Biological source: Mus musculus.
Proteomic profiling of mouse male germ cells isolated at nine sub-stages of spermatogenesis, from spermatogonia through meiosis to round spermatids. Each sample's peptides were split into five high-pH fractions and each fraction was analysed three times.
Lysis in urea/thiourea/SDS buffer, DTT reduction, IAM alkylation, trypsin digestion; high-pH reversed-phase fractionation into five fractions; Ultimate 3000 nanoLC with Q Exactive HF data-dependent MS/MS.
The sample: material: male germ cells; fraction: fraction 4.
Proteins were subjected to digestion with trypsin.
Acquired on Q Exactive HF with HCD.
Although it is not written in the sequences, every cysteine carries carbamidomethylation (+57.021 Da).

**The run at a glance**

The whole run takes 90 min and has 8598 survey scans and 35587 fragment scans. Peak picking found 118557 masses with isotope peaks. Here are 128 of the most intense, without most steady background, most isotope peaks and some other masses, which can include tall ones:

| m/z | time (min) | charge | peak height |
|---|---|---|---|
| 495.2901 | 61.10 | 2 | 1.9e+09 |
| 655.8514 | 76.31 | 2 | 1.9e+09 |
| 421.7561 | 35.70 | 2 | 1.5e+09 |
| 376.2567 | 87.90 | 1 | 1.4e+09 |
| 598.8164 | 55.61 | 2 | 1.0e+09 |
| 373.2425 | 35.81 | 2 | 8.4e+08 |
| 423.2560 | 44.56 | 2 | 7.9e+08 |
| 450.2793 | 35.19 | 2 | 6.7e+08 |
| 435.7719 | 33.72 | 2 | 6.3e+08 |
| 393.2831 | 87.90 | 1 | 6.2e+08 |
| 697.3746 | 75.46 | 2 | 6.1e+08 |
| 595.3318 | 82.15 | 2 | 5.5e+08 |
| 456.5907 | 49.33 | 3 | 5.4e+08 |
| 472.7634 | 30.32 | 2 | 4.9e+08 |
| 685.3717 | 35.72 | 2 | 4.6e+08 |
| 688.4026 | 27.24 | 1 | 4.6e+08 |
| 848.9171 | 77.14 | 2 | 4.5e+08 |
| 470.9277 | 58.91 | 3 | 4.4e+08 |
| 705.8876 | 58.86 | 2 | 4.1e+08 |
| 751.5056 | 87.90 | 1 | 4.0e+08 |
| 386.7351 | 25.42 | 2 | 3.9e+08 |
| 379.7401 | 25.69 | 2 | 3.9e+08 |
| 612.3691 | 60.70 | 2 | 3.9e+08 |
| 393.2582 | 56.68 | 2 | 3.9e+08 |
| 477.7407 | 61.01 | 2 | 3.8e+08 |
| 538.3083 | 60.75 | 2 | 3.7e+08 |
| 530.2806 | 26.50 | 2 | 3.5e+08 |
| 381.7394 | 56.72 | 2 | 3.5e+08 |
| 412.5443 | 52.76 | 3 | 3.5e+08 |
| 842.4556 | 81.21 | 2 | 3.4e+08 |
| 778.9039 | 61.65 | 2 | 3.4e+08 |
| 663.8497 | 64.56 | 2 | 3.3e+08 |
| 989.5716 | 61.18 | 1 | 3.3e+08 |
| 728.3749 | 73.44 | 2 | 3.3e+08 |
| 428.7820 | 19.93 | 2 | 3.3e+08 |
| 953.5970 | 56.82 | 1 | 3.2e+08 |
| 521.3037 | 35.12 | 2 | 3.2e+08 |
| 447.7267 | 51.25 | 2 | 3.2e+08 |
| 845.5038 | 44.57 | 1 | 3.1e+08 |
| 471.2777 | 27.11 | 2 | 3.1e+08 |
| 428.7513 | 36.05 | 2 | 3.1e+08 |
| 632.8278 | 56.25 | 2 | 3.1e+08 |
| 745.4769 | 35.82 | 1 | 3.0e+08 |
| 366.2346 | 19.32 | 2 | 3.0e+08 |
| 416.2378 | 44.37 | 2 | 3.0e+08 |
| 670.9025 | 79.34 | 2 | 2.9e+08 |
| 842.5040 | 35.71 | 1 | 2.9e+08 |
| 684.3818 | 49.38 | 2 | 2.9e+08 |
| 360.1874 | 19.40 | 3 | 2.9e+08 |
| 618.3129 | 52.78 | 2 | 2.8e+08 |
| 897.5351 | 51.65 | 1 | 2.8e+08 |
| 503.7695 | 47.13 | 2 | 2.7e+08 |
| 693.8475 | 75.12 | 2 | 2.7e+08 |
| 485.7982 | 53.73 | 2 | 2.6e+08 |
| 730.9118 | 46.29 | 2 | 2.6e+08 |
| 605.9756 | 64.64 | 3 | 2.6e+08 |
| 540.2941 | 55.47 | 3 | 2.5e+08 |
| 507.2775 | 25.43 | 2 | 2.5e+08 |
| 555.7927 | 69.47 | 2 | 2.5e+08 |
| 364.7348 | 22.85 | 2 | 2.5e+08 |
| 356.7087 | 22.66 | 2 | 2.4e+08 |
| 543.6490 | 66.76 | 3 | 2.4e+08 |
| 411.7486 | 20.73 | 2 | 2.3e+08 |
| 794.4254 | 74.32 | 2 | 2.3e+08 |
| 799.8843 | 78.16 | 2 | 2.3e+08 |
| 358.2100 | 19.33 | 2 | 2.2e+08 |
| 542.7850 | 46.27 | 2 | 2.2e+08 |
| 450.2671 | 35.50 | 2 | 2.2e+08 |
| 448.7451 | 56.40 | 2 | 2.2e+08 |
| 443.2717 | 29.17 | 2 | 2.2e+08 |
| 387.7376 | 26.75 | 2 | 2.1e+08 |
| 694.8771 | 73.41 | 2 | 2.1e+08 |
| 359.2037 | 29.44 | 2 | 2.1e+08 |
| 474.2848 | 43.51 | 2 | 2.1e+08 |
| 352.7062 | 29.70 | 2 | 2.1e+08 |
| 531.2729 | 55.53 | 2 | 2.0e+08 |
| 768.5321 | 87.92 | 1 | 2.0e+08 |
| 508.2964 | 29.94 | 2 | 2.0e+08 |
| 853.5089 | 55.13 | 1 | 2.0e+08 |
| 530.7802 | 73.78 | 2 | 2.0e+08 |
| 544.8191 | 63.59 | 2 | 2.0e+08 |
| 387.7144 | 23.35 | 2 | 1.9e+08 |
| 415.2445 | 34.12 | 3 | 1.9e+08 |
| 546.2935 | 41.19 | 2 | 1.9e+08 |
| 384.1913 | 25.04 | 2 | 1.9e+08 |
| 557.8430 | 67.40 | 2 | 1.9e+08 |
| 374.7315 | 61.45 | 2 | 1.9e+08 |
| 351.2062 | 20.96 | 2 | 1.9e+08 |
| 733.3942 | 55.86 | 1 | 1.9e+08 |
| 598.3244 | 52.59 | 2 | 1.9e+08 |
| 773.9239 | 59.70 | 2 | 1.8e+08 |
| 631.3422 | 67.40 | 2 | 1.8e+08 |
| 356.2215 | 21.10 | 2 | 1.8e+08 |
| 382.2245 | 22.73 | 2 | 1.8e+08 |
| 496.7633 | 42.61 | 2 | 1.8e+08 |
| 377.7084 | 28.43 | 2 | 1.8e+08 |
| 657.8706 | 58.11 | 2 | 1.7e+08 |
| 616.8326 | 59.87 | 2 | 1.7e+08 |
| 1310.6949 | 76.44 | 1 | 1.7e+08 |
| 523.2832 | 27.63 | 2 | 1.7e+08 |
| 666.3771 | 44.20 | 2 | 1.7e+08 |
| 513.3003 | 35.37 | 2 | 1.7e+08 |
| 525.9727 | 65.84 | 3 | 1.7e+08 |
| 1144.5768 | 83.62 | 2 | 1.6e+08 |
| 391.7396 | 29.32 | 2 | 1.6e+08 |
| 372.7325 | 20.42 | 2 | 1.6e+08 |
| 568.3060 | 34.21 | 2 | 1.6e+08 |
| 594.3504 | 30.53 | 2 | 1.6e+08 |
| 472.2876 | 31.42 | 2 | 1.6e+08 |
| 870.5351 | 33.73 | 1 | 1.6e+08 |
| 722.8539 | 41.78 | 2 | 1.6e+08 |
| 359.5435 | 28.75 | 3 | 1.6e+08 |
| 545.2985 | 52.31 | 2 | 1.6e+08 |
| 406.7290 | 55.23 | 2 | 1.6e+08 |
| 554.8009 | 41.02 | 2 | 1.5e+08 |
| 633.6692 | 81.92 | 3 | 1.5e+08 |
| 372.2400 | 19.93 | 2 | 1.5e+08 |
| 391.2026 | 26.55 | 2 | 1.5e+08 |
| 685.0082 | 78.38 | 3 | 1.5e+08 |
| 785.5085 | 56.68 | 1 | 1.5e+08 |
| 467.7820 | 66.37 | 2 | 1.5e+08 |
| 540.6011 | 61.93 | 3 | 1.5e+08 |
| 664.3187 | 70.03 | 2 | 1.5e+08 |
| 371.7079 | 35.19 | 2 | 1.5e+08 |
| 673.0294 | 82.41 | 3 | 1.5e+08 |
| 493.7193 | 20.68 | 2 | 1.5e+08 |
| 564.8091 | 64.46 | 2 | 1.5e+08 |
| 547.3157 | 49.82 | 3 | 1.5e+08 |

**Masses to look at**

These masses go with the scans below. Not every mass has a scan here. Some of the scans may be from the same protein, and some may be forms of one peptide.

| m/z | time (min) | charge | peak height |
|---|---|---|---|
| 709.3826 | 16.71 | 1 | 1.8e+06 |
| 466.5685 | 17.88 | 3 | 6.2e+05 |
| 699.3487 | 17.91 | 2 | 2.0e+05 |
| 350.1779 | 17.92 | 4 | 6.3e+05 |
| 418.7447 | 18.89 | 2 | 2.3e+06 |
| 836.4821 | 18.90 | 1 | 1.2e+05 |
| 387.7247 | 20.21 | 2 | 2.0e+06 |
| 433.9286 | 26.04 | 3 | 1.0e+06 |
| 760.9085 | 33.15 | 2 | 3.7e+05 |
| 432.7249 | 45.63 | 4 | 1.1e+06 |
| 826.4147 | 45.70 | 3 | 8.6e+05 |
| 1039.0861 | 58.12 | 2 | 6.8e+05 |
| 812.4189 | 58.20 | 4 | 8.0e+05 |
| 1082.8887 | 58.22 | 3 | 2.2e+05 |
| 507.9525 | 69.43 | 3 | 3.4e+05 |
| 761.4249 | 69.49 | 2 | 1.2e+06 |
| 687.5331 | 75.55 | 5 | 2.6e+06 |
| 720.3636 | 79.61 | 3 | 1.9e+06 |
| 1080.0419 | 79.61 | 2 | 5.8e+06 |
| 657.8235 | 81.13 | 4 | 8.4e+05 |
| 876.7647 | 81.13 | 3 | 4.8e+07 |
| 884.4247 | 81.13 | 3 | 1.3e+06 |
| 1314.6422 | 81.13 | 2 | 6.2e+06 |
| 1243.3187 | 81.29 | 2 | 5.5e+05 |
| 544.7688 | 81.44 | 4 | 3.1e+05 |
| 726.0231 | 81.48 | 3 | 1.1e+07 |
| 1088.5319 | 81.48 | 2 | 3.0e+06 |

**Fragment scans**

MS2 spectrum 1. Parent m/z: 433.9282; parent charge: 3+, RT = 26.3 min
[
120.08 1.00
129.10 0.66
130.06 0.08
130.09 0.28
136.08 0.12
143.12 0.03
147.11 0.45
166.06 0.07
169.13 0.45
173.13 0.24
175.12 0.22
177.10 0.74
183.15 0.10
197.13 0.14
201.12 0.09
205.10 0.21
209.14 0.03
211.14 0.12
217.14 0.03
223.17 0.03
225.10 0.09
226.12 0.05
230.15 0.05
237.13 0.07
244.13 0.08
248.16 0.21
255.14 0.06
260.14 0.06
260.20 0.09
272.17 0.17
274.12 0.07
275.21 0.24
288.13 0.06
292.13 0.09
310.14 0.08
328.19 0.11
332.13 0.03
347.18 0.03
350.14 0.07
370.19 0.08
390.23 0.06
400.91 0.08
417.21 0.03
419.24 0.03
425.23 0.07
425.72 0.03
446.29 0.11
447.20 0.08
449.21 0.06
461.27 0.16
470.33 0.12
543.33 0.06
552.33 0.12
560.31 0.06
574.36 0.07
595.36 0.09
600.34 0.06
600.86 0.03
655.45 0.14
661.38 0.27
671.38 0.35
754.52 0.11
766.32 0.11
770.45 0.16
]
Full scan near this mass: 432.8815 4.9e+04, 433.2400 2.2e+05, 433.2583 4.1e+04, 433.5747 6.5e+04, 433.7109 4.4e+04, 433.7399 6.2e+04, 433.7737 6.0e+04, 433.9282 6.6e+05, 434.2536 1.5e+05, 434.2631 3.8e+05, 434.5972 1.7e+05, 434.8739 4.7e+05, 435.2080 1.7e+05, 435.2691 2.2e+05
Proposed peptide: VPPN(+0.98)HVGKPLLK
Probability correct: 95%
Annotated peaks:
y1	147.11
y2	260.20
y4	470.33
y6	655.45
y7	754.52
y8²⁺	446.29
y10²⁺	552.33
y11²⁺	600.86
y11³⁺	400.91
b2	197.13
y1-H2O	129.10
y1-NH3	130.09
a2	169.13
int PPN(+0.98)	310.14
int PN(+0.98)H	350.14
int PPN(+0.98)H	447.20

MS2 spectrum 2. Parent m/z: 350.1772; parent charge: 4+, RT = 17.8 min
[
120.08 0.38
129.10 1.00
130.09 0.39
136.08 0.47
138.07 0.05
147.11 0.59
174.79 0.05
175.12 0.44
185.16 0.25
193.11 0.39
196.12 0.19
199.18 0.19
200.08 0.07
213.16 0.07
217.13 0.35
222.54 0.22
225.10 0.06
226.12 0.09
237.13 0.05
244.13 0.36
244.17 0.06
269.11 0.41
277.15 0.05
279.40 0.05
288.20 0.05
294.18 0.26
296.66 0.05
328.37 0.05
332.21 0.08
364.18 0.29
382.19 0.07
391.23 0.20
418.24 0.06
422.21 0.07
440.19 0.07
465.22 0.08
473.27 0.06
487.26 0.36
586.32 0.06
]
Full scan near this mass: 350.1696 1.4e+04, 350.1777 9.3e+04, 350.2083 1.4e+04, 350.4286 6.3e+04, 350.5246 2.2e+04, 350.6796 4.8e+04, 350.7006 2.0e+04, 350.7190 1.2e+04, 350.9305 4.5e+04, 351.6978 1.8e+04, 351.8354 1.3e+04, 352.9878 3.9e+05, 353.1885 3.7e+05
Proposed peptide: HMLTHSGDKPFK
Probability correct: 99%
Annotated peaks:
y1	147.11
y2	294.18
y3	391.23
y3²⁺	196.12
b2	269.11
b3	382.19
b8²⁺	440.19
y1-H2O	129.10
y1-NH3	130.09
y2-NH3	277.15
b3-H2O	364.18
b4-H2O	465.22
immonium F	120.08

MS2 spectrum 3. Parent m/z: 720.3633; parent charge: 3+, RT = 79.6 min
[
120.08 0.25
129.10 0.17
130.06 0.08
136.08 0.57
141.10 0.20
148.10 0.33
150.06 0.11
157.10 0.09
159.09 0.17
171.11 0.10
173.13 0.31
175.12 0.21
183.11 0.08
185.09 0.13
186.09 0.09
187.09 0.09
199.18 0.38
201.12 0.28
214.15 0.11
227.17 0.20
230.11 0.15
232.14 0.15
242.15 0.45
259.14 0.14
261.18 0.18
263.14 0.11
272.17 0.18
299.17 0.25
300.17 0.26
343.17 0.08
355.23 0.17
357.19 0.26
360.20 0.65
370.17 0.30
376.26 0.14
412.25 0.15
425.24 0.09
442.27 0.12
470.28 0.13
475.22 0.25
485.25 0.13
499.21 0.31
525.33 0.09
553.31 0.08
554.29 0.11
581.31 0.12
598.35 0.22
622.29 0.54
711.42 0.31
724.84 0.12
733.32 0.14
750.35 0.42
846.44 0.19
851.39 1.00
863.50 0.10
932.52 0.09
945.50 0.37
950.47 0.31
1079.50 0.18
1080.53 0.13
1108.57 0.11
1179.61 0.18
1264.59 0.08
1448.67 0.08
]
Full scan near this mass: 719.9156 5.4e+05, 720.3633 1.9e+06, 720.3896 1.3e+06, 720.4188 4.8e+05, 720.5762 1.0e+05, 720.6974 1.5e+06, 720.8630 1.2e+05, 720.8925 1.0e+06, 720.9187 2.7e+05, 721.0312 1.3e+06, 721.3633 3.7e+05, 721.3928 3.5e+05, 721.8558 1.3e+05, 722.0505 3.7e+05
Proposed peptide: LWGLQIPSGQEVTQFDQGR
Probability correct: 99%
Annotated peaks:
y1	175.12
y2	232.14
y3	360.20
y4	475.22
y5	622.29
y6	750.35
y7	851.39
y8	950.47
y9	1079.50
y11	1264.59
y13	1448.67
y13²⁺	724.84
b2	300.17
b3	357.19
b4	470.28
b6	711.42
y3-NH3	343.17
y6-NH3	733.32
b5-NH3	581.31
a2	272.17
int PS-CO	157.10
int GL	171.11
int VT-CO	173.13
int VT-H2O	183.11
int PS	185.09
int GQ	186.09
int VT	201.12
int LQ-CO	214.15
int TQ	230.11
int LQ	242.15
int GLQ	299.17
int LQI	355.23
int PSGQ	370.17
int GLQI	412.25
int WGLQ	485.25
int PSGQE	499.21
immonium F	120.08
immonium W	159.09

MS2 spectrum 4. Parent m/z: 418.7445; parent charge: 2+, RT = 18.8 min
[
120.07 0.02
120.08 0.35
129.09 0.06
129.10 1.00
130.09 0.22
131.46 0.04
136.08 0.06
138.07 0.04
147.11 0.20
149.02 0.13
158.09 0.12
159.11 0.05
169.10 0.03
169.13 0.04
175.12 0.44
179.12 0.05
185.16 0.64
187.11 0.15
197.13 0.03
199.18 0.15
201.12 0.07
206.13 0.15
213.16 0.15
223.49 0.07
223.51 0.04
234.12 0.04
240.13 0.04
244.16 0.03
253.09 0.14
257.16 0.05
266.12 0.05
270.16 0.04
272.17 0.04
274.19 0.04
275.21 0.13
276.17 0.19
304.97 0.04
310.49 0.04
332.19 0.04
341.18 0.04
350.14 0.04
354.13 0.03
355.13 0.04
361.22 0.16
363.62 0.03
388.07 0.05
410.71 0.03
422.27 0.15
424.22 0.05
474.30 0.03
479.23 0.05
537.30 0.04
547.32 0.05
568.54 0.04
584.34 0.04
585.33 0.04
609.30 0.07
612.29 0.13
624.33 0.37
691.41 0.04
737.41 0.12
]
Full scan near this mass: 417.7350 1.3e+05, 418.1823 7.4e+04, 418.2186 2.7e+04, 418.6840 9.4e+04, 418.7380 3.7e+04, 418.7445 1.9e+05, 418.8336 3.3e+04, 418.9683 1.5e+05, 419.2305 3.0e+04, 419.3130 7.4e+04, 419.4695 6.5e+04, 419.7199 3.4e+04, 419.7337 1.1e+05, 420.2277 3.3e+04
Proposed peptide: VISDFKK
Probability correct: 99%
Annotated peaks:
y1	147.11
y2	275.21
y3	422.27
y4	537.30
y5	624.33
y6	737.41
b2	213.16
y1-H2O	129.10
y1-NH3	130.09
a2	185.16
int SDF	350.14
immonium F	120.08

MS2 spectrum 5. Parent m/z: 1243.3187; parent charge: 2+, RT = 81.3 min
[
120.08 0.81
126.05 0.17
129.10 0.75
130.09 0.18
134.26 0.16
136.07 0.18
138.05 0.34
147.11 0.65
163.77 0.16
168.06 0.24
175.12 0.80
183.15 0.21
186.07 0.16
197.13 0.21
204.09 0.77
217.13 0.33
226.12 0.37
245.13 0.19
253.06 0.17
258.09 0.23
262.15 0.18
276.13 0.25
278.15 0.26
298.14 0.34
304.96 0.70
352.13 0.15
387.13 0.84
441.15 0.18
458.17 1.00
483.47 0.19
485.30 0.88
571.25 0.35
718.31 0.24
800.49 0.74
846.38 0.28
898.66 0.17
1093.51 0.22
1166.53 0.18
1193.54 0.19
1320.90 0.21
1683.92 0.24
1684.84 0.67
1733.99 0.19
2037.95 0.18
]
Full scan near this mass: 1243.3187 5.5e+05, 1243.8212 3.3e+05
Proposed peptide: unassigned

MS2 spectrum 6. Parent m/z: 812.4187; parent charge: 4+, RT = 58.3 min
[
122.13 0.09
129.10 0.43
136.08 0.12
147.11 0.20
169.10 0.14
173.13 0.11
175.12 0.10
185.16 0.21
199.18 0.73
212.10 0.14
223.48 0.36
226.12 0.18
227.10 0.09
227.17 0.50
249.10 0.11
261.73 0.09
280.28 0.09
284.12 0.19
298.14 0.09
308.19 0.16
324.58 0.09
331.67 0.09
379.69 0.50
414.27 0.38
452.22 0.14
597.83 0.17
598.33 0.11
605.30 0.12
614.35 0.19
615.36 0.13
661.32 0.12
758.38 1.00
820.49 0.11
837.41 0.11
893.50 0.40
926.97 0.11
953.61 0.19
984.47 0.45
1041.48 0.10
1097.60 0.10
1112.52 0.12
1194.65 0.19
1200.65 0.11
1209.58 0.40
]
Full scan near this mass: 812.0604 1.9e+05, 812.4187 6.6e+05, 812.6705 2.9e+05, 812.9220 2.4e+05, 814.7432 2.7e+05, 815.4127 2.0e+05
Proposed peptide: KHIAPAFQPPLPPTDGNALAPAGPEPPSQSSR as its M+1 isotope
Probability correct: 90%
Annotated peaks:
y1	175.12
y6	661.32
y7	758.38
y7²⁺	379.69
y9	984.47
y10	1041.48
y11	1112.52
y12	1209.58
y12²⁺	605.30
b8	893.50
b18²⁺	926.97
int PAG	226.12
int GPE	284.12
int PPL	308.19

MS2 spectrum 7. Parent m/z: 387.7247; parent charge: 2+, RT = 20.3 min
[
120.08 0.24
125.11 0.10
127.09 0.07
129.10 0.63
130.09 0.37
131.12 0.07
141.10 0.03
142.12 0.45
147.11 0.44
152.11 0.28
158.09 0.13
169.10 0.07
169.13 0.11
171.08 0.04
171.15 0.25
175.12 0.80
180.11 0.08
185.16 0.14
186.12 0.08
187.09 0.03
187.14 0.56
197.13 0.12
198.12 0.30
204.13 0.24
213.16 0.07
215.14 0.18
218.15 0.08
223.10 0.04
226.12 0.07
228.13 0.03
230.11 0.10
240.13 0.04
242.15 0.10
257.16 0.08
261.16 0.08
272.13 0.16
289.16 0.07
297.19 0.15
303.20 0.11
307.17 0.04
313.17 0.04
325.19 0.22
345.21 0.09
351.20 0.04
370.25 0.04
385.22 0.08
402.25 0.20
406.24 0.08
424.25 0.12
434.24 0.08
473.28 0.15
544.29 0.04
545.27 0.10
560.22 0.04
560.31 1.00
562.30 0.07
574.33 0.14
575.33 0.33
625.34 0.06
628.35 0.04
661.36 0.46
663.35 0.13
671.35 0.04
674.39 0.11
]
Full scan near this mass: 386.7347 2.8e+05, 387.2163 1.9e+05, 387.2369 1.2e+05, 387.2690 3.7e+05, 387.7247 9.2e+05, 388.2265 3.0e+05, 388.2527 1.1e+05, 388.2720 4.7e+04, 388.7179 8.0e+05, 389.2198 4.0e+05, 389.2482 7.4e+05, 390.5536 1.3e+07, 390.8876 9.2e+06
Proposed peptide: LTSALNR
Probability correct: 85%
Other candidates: ITSALNR (15%)
Mass alone cannot separate the I and L versions.
Annotated peaks for the leading candidate:
y1	175.12
y2	289.16
y3	402.25
y4	473.28
y5	560.31
y6	661.36
b2	215.14
y1-NH3	158.09
y2-NH3	272.13
y3-NH3	385.22
b2-H2O	197.13
a2	187.14

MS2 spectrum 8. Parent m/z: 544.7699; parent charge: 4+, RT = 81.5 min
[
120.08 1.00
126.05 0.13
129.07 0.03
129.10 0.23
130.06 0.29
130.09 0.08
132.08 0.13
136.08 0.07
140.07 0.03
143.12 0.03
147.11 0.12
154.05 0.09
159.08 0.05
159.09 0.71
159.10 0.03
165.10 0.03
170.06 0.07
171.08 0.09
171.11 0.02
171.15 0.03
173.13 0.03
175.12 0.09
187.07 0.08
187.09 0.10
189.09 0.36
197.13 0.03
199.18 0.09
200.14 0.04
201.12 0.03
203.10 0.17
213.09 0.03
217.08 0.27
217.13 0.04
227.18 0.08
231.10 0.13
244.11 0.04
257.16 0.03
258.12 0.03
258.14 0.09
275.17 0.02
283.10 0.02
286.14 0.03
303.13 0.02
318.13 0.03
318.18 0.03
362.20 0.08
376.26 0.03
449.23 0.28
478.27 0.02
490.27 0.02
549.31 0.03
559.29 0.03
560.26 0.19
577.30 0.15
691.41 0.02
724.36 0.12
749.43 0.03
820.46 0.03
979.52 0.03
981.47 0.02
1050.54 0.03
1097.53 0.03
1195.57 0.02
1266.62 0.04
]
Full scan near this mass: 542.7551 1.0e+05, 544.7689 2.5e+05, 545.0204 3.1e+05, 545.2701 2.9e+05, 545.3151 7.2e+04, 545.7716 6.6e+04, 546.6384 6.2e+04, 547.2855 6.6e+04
Proposed peptide: SETEASLQHLVAWFQSSQK
Probability correct: 99%
Annotated peaks:
y1	147.11
y2	275.17
y3	362.20
y4	449.23
y5	577.30
y6	724.36
y8	981.47
b2	217.08
b3	318.13
b11	1195.57
b12	1266.62
y1-H2O	129.10
y1-NH3	130.09
y2-H2O	257.16
y2-NH3	258.14
y5-H2O	559.29
y5-NH3	560.26
a2	189.09
int VA-CO	143.12
int AS	159.08
int VA	171.11
int SL-CO	173.13
int SL	201.12
int ET-CO	203.10
int ET-H2O	213.09
int ET	231.10
int QSS	303.13
immonium F	120.08
immonium W	159.09

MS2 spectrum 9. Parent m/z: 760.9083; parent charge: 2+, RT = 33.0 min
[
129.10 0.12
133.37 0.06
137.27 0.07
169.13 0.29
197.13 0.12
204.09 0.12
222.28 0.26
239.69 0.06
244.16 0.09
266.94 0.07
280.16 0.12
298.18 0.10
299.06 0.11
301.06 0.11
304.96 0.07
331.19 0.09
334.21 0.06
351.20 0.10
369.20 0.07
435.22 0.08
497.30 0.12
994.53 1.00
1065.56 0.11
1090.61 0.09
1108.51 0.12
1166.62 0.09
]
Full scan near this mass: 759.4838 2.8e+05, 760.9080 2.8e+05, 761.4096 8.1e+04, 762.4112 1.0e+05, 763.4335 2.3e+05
Proposed peptide: ASPVTAPSSGLHAAVR
Probability correct: 60%
Annotated peaks:
y10	994.53
y11	1065.56
y12	1166.62
int PVT-H2O	280.16
int PVT	298.18

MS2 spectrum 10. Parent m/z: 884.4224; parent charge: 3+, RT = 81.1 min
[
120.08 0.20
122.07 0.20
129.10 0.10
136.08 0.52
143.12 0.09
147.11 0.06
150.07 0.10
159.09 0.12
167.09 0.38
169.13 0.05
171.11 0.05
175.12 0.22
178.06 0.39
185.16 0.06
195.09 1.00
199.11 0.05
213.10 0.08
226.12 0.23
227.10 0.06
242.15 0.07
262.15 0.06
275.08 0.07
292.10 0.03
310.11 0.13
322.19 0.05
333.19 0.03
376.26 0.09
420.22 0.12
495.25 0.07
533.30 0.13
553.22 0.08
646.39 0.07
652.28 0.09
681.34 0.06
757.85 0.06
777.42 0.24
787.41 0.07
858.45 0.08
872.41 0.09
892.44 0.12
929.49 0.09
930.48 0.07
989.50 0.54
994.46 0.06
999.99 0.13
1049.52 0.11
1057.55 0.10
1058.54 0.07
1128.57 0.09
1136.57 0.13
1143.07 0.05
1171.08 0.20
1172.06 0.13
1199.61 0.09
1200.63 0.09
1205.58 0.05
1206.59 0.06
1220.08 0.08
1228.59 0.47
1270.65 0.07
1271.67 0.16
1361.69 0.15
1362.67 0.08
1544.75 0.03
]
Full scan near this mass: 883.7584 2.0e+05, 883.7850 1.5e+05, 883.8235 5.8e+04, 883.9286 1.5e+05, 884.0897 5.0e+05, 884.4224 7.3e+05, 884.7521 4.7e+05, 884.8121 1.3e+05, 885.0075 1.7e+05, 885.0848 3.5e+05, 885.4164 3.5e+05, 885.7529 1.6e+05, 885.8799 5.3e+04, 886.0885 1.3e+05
Proposed peptide: not identified

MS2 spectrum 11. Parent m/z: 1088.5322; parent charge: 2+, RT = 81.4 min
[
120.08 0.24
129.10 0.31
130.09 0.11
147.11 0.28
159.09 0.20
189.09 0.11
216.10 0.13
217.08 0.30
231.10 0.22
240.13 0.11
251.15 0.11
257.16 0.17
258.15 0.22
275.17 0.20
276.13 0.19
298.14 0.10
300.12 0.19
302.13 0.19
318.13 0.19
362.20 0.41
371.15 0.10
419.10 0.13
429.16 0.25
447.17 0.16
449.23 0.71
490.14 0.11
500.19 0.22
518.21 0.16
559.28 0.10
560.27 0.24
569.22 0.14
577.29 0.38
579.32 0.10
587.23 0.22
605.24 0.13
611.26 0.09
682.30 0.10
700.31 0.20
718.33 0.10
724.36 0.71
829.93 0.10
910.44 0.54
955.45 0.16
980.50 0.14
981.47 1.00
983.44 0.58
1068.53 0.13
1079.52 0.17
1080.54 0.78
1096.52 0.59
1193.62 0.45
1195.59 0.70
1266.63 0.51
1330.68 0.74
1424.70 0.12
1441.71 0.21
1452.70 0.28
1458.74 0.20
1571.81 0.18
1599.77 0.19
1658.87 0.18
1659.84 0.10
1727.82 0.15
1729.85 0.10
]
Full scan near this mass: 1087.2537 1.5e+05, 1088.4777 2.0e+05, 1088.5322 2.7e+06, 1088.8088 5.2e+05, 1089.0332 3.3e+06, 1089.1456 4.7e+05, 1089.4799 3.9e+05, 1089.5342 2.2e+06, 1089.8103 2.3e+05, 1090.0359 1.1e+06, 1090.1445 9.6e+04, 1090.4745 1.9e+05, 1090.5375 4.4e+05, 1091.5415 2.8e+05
The same neutral mass as scan 8, in a different charge state and at about the same time. Shared peaks include scan 8's b12, y1, y2, y3, y4, y5, y6 and y8.
Proposed peptide: SETEASLQHLVAWFQSSQK
Probability correct: 99%
Annotated peaks:
y1	147.11
y2	275.17
y3	362.20
y4	449.23
y5	577.29
y6	724.36
y7	910.44
y8	981.47
y9	1080.54
y10	1193.62
y11	1330.68
y12	1458.74
y13	1571.81
y14	1658.87
y14²⁺	829.93
y17²⁺	980.50
b2	217.08
b3	318.13
b4	447.17
b5	518.21
b6	605.24
b7	718.33
b9	983.44
b10	1096.52
b11	1195.59
b12	1266.63
b13	1452.70
b14	1599.77
b15	1727.82
y1-H2O	129.10
y1-NH3	130.09
y2-H2O	257.16
y2-NH3	258.15
y5-H2O	559.28
y5-NH3	560.27
y12-NH3	1441.71
b3-H2O	300.12
b4-H2O	429.16
b5-H2O	500.19
b6-H2O	587.23
b7-H2O	700.31
a2	189.09
a9	955.45
a10	1068.53
precursor-H2O²⁺	1079.52
int QS	216.10
int ET	231.10
int HL	251.15
int FQ	276.13
int TEA	302.13
immonium F	120.08
immonium W	159.09

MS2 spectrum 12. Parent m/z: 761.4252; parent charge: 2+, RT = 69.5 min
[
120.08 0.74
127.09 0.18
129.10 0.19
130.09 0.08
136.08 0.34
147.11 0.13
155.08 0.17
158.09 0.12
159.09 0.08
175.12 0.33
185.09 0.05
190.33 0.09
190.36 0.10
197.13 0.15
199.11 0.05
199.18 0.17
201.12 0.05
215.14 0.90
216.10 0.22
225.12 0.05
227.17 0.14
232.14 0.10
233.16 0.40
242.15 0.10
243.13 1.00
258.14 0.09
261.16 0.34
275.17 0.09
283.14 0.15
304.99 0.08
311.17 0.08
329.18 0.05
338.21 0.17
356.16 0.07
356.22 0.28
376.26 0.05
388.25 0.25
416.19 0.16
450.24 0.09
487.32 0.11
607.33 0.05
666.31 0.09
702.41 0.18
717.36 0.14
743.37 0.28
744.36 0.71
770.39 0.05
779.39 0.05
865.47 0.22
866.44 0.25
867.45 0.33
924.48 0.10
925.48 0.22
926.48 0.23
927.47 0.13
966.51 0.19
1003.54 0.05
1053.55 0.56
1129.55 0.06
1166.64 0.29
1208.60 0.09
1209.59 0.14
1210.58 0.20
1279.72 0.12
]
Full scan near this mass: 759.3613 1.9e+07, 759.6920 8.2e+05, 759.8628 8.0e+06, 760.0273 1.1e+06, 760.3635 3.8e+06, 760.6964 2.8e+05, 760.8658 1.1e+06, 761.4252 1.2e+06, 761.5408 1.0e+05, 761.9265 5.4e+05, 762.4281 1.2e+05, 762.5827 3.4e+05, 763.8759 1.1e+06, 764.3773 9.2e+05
Proposed peptide: EIILSTYSQVLQK
Probability correct: 99%
Annotated peaks:
y1	147.11
y2	275.17
y3	388.25
y4	487.32
y6	702.41
y7	865.47
y8	966.51
y9	1053.55
y10	1166.64
y11	1279.72
b2	243.13
b3	356.22
y1-H2O	129.10
y1-NH3	130.09
y2-NH3	258.14
b2-H2O	225.12
b3-H2O	338.21
a2	215.14
immonium Y	136.08

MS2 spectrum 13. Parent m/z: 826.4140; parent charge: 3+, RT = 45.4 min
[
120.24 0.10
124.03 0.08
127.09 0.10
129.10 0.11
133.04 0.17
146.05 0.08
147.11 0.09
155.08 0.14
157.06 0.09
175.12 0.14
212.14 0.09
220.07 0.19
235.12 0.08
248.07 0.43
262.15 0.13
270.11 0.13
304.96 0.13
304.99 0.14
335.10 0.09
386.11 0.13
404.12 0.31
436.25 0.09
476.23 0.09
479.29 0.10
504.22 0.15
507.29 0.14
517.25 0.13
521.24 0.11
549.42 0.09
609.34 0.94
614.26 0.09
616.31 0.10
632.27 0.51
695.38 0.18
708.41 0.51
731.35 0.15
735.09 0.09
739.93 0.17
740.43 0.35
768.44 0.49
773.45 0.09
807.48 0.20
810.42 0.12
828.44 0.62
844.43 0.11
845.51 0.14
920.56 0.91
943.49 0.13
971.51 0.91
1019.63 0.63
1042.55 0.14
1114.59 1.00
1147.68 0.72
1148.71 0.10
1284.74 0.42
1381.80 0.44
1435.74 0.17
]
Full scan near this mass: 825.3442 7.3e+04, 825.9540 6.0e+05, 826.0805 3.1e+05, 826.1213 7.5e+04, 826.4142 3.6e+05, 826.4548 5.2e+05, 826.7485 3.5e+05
Proposed peptide: CSSSLPPIQAPSHPPPQPPTQPR as its M+1 isotope
Probability correct: 90%
Annotated peaks:
y1	175.12
y6	695.38
y10	1114.59
y13	1435.74
y18²⁺	971.51
b2	248.07
b3	335.10
b6	632.27
b4-H2O	404.12
b6-H2O	614.26
a1	133.04
a2	220.07
int PPIQ	436.25
int PPIQA	507.29

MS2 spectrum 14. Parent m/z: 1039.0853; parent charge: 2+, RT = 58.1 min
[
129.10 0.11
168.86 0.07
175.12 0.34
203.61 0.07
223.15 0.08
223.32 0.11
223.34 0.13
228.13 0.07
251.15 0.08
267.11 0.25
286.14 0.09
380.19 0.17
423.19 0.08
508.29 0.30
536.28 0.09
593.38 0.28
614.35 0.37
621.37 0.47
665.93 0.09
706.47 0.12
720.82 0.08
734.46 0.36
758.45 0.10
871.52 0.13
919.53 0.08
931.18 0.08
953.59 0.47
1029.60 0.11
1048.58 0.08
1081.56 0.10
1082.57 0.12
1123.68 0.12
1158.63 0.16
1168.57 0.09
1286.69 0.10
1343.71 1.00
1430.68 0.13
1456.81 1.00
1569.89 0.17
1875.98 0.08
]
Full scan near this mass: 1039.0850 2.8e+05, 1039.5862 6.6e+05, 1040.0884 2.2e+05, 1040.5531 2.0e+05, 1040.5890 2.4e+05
Proposed peptide: LKEHIIGQESAIATVGAAIR
Probability correct: 90%
Annotated peaks:
y1	175.12
y8	758.45
y9	871.52
y11	1029.60
y12	1158.63
y13	1286.69
y14	1343.71
y15	1456.81
y16	1569.89
b4	508.29
b5	621.37
b6	734.46
b8	919.53
b9	1048.58
a5	593.38
int HI-CO	223.15
int HI	251.15
int EH	267.11
int EHI	380.19

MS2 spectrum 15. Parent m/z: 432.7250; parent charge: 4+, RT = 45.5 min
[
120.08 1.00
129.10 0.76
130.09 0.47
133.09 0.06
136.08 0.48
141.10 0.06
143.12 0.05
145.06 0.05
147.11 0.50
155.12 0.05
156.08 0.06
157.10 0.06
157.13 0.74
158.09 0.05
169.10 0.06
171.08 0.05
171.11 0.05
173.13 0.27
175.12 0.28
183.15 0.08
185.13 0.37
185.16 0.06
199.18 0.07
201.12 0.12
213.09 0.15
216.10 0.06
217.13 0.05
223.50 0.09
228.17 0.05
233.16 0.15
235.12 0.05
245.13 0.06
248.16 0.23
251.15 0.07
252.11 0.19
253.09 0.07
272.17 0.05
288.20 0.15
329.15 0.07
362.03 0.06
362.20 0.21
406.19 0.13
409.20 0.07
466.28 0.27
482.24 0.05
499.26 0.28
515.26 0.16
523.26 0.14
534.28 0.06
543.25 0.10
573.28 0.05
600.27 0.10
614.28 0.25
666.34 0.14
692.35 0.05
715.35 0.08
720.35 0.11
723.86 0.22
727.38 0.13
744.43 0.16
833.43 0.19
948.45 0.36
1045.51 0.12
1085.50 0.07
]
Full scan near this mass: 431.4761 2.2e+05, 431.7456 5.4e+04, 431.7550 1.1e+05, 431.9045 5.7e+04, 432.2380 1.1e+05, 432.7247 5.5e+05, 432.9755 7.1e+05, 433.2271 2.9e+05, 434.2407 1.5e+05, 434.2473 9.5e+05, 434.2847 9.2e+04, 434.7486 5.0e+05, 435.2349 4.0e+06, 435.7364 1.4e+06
Proposed peptide: no confident match

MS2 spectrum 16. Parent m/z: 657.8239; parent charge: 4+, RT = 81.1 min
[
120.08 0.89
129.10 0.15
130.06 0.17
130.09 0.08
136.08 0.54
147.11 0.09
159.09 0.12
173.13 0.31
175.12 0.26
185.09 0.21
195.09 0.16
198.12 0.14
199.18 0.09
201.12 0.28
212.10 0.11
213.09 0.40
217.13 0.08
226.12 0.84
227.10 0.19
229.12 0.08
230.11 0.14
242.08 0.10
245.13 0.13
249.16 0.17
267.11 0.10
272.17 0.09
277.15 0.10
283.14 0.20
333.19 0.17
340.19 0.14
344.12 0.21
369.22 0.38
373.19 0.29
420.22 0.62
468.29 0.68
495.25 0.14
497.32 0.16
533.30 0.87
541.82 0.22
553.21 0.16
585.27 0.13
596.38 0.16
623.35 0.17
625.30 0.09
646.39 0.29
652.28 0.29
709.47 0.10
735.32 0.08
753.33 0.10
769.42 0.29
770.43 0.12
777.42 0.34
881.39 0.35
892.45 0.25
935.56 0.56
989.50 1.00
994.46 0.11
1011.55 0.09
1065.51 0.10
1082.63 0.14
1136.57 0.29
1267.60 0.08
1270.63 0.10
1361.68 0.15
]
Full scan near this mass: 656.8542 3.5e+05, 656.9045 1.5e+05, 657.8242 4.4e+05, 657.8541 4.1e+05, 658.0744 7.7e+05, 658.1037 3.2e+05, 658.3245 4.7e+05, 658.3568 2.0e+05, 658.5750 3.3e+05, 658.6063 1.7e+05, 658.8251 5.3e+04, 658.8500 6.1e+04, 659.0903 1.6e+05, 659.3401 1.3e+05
Proposed peptide: GHN(+0.98)GWVTQIATTPQFPDMILSASR
Probability correct: 95%
Annotated peaks:
y1	175.12
y3	333.19
y4	420.22
y5	533.30
y6	646.39
y7	777.42
y8	892.45
y9	989.50
y9²⁺	495.25
y10	1136.57
y12	1361.68
b2	195.09
b5	553.21
b6	652.28
b7	753.33
b8	881.39
b9	994.46
b10	1065.51
b12	1267.60
y2-NH3	245.13
b7-H2O	735.32
b12-H2O²⁺	625.30
int VT-CO	173.13
int PD-CO	185.09
int PQ-CO	198.12
int VT	201.12
int TQ-H2O	212.10
int PD	213.09
int PQ	226.12
int TQ	230.11
int PDM	344.12
int PQF	373.19
int PQFPD	585.27
immonium F	120.08
immonium W	159.09

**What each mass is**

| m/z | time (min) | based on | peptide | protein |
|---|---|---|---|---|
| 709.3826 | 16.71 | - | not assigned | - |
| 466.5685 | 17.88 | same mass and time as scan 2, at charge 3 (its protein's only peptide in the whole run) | HMLTHSGDKPFK | Aebp2 (rests on one peptide) |
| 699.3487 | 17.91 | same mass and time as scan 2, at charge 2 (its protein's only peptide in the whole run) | HMLTHSGDKPFK | Aebp2 (rests on one peptide) |
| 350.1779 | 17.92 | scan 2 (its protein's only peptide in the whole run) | HMLTHSGDKPFK | Aebp2 (rests on one peptide) |
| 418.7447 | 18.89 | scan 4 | VISDFKK | Ddx42 |
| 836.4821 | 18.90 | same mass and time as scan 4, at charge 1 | VISDFKK | Ddx42 |
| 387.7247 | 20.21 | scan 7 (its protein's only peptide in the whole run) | LTSALNR | Crtc3 (or a close relative) (rests on one peptide) |
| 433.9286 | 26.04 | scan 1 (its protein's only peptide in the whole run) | VPPN(+0.98)HVGKPLLK | Fam98a (rests on one peptide) |
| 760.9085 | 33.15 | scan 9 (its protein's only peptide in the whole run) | ASPVTAPSSGLHAAVR (uncertain) | Nhsl3, if the peptide is right (rests on one peptide) |
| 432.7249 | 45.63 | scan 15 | not assigned | - |
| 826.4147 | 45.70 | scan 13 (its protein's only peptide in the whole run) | CSSSLPPIQAPSHPPPQPPTQPR as its M+1 isotope | Arhgap17 (rests on one peptide) |
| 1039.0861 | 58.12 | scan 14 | LKEHIIGQESAIATVGAAIR | Clpb |
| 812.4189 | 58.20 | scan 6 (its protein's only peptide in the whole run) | KHIAPAFQPPLPPTDGNALAPAGPEPPSQSSR as its M+1 isotope | Arhgap17 (rests on one peptide) |
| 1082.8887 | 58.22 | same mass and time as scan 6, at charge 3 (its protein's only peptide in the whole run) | KHIAPAFQPPLPPTDGNALAPAGPEPPSQSSR as its M+1 isotope | Arhgap17 (rests on one peptide) |
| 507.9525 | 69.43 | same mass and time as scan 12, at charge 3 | EIILSTYSQVLQK | Stk31 |
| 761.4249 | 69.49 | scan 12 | EIILSTYSQVLQK | Stk31 |
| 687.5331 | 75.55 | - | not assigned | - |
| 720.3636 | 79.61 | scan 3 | LWGLQIPSGQEVTQFDQGR | Stk31 |
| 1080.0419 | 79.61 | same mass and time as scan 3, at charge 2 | LWGLQIPSGQEVTQFDQGR | Stk31 |
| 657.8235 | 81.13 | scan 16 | GHN(+0.98)GWVTQIATTPQFPDMILSASR | Rack1 |
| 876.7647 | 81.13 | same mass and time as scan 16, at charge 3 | GHN(+0.98)GWVTQIATTPQFPDMILSASR | Rack1 |
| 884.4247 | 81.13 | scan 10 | not assigned | - |
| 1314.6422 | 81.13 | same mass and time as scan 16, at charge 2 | GHN(+0.98)GWVTQIATTPQFPDMILSASR | Rack1 |
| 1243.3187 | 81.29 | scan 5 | not assigned | - |
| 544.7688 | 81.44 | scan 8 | SETEASLQHLVAWFQSSQK | Stk31 |
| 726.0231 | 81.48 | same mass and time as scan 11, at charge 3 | SETEASLQHLVAWFQSSQK | Stk31 |
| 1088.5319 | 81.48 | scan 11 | SETEASLQHLVAWFQSSQK | Stk31 |

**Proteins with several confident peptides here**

- Scans 3, 8, 11 and 12: 3 peptides of Serine/threonine-protein kinase 31 (Stk31, Q99MW1). These scans cover residues 145-163, 515-533 and 580-592 of its 1018 residues.
- Scans 6 and 13: 2 peptides of Rho GTPase-activating protein 17 (Arhgap17, Q3UIA2). These scans cover residues 517-548 and 697-719 of its 846 residues.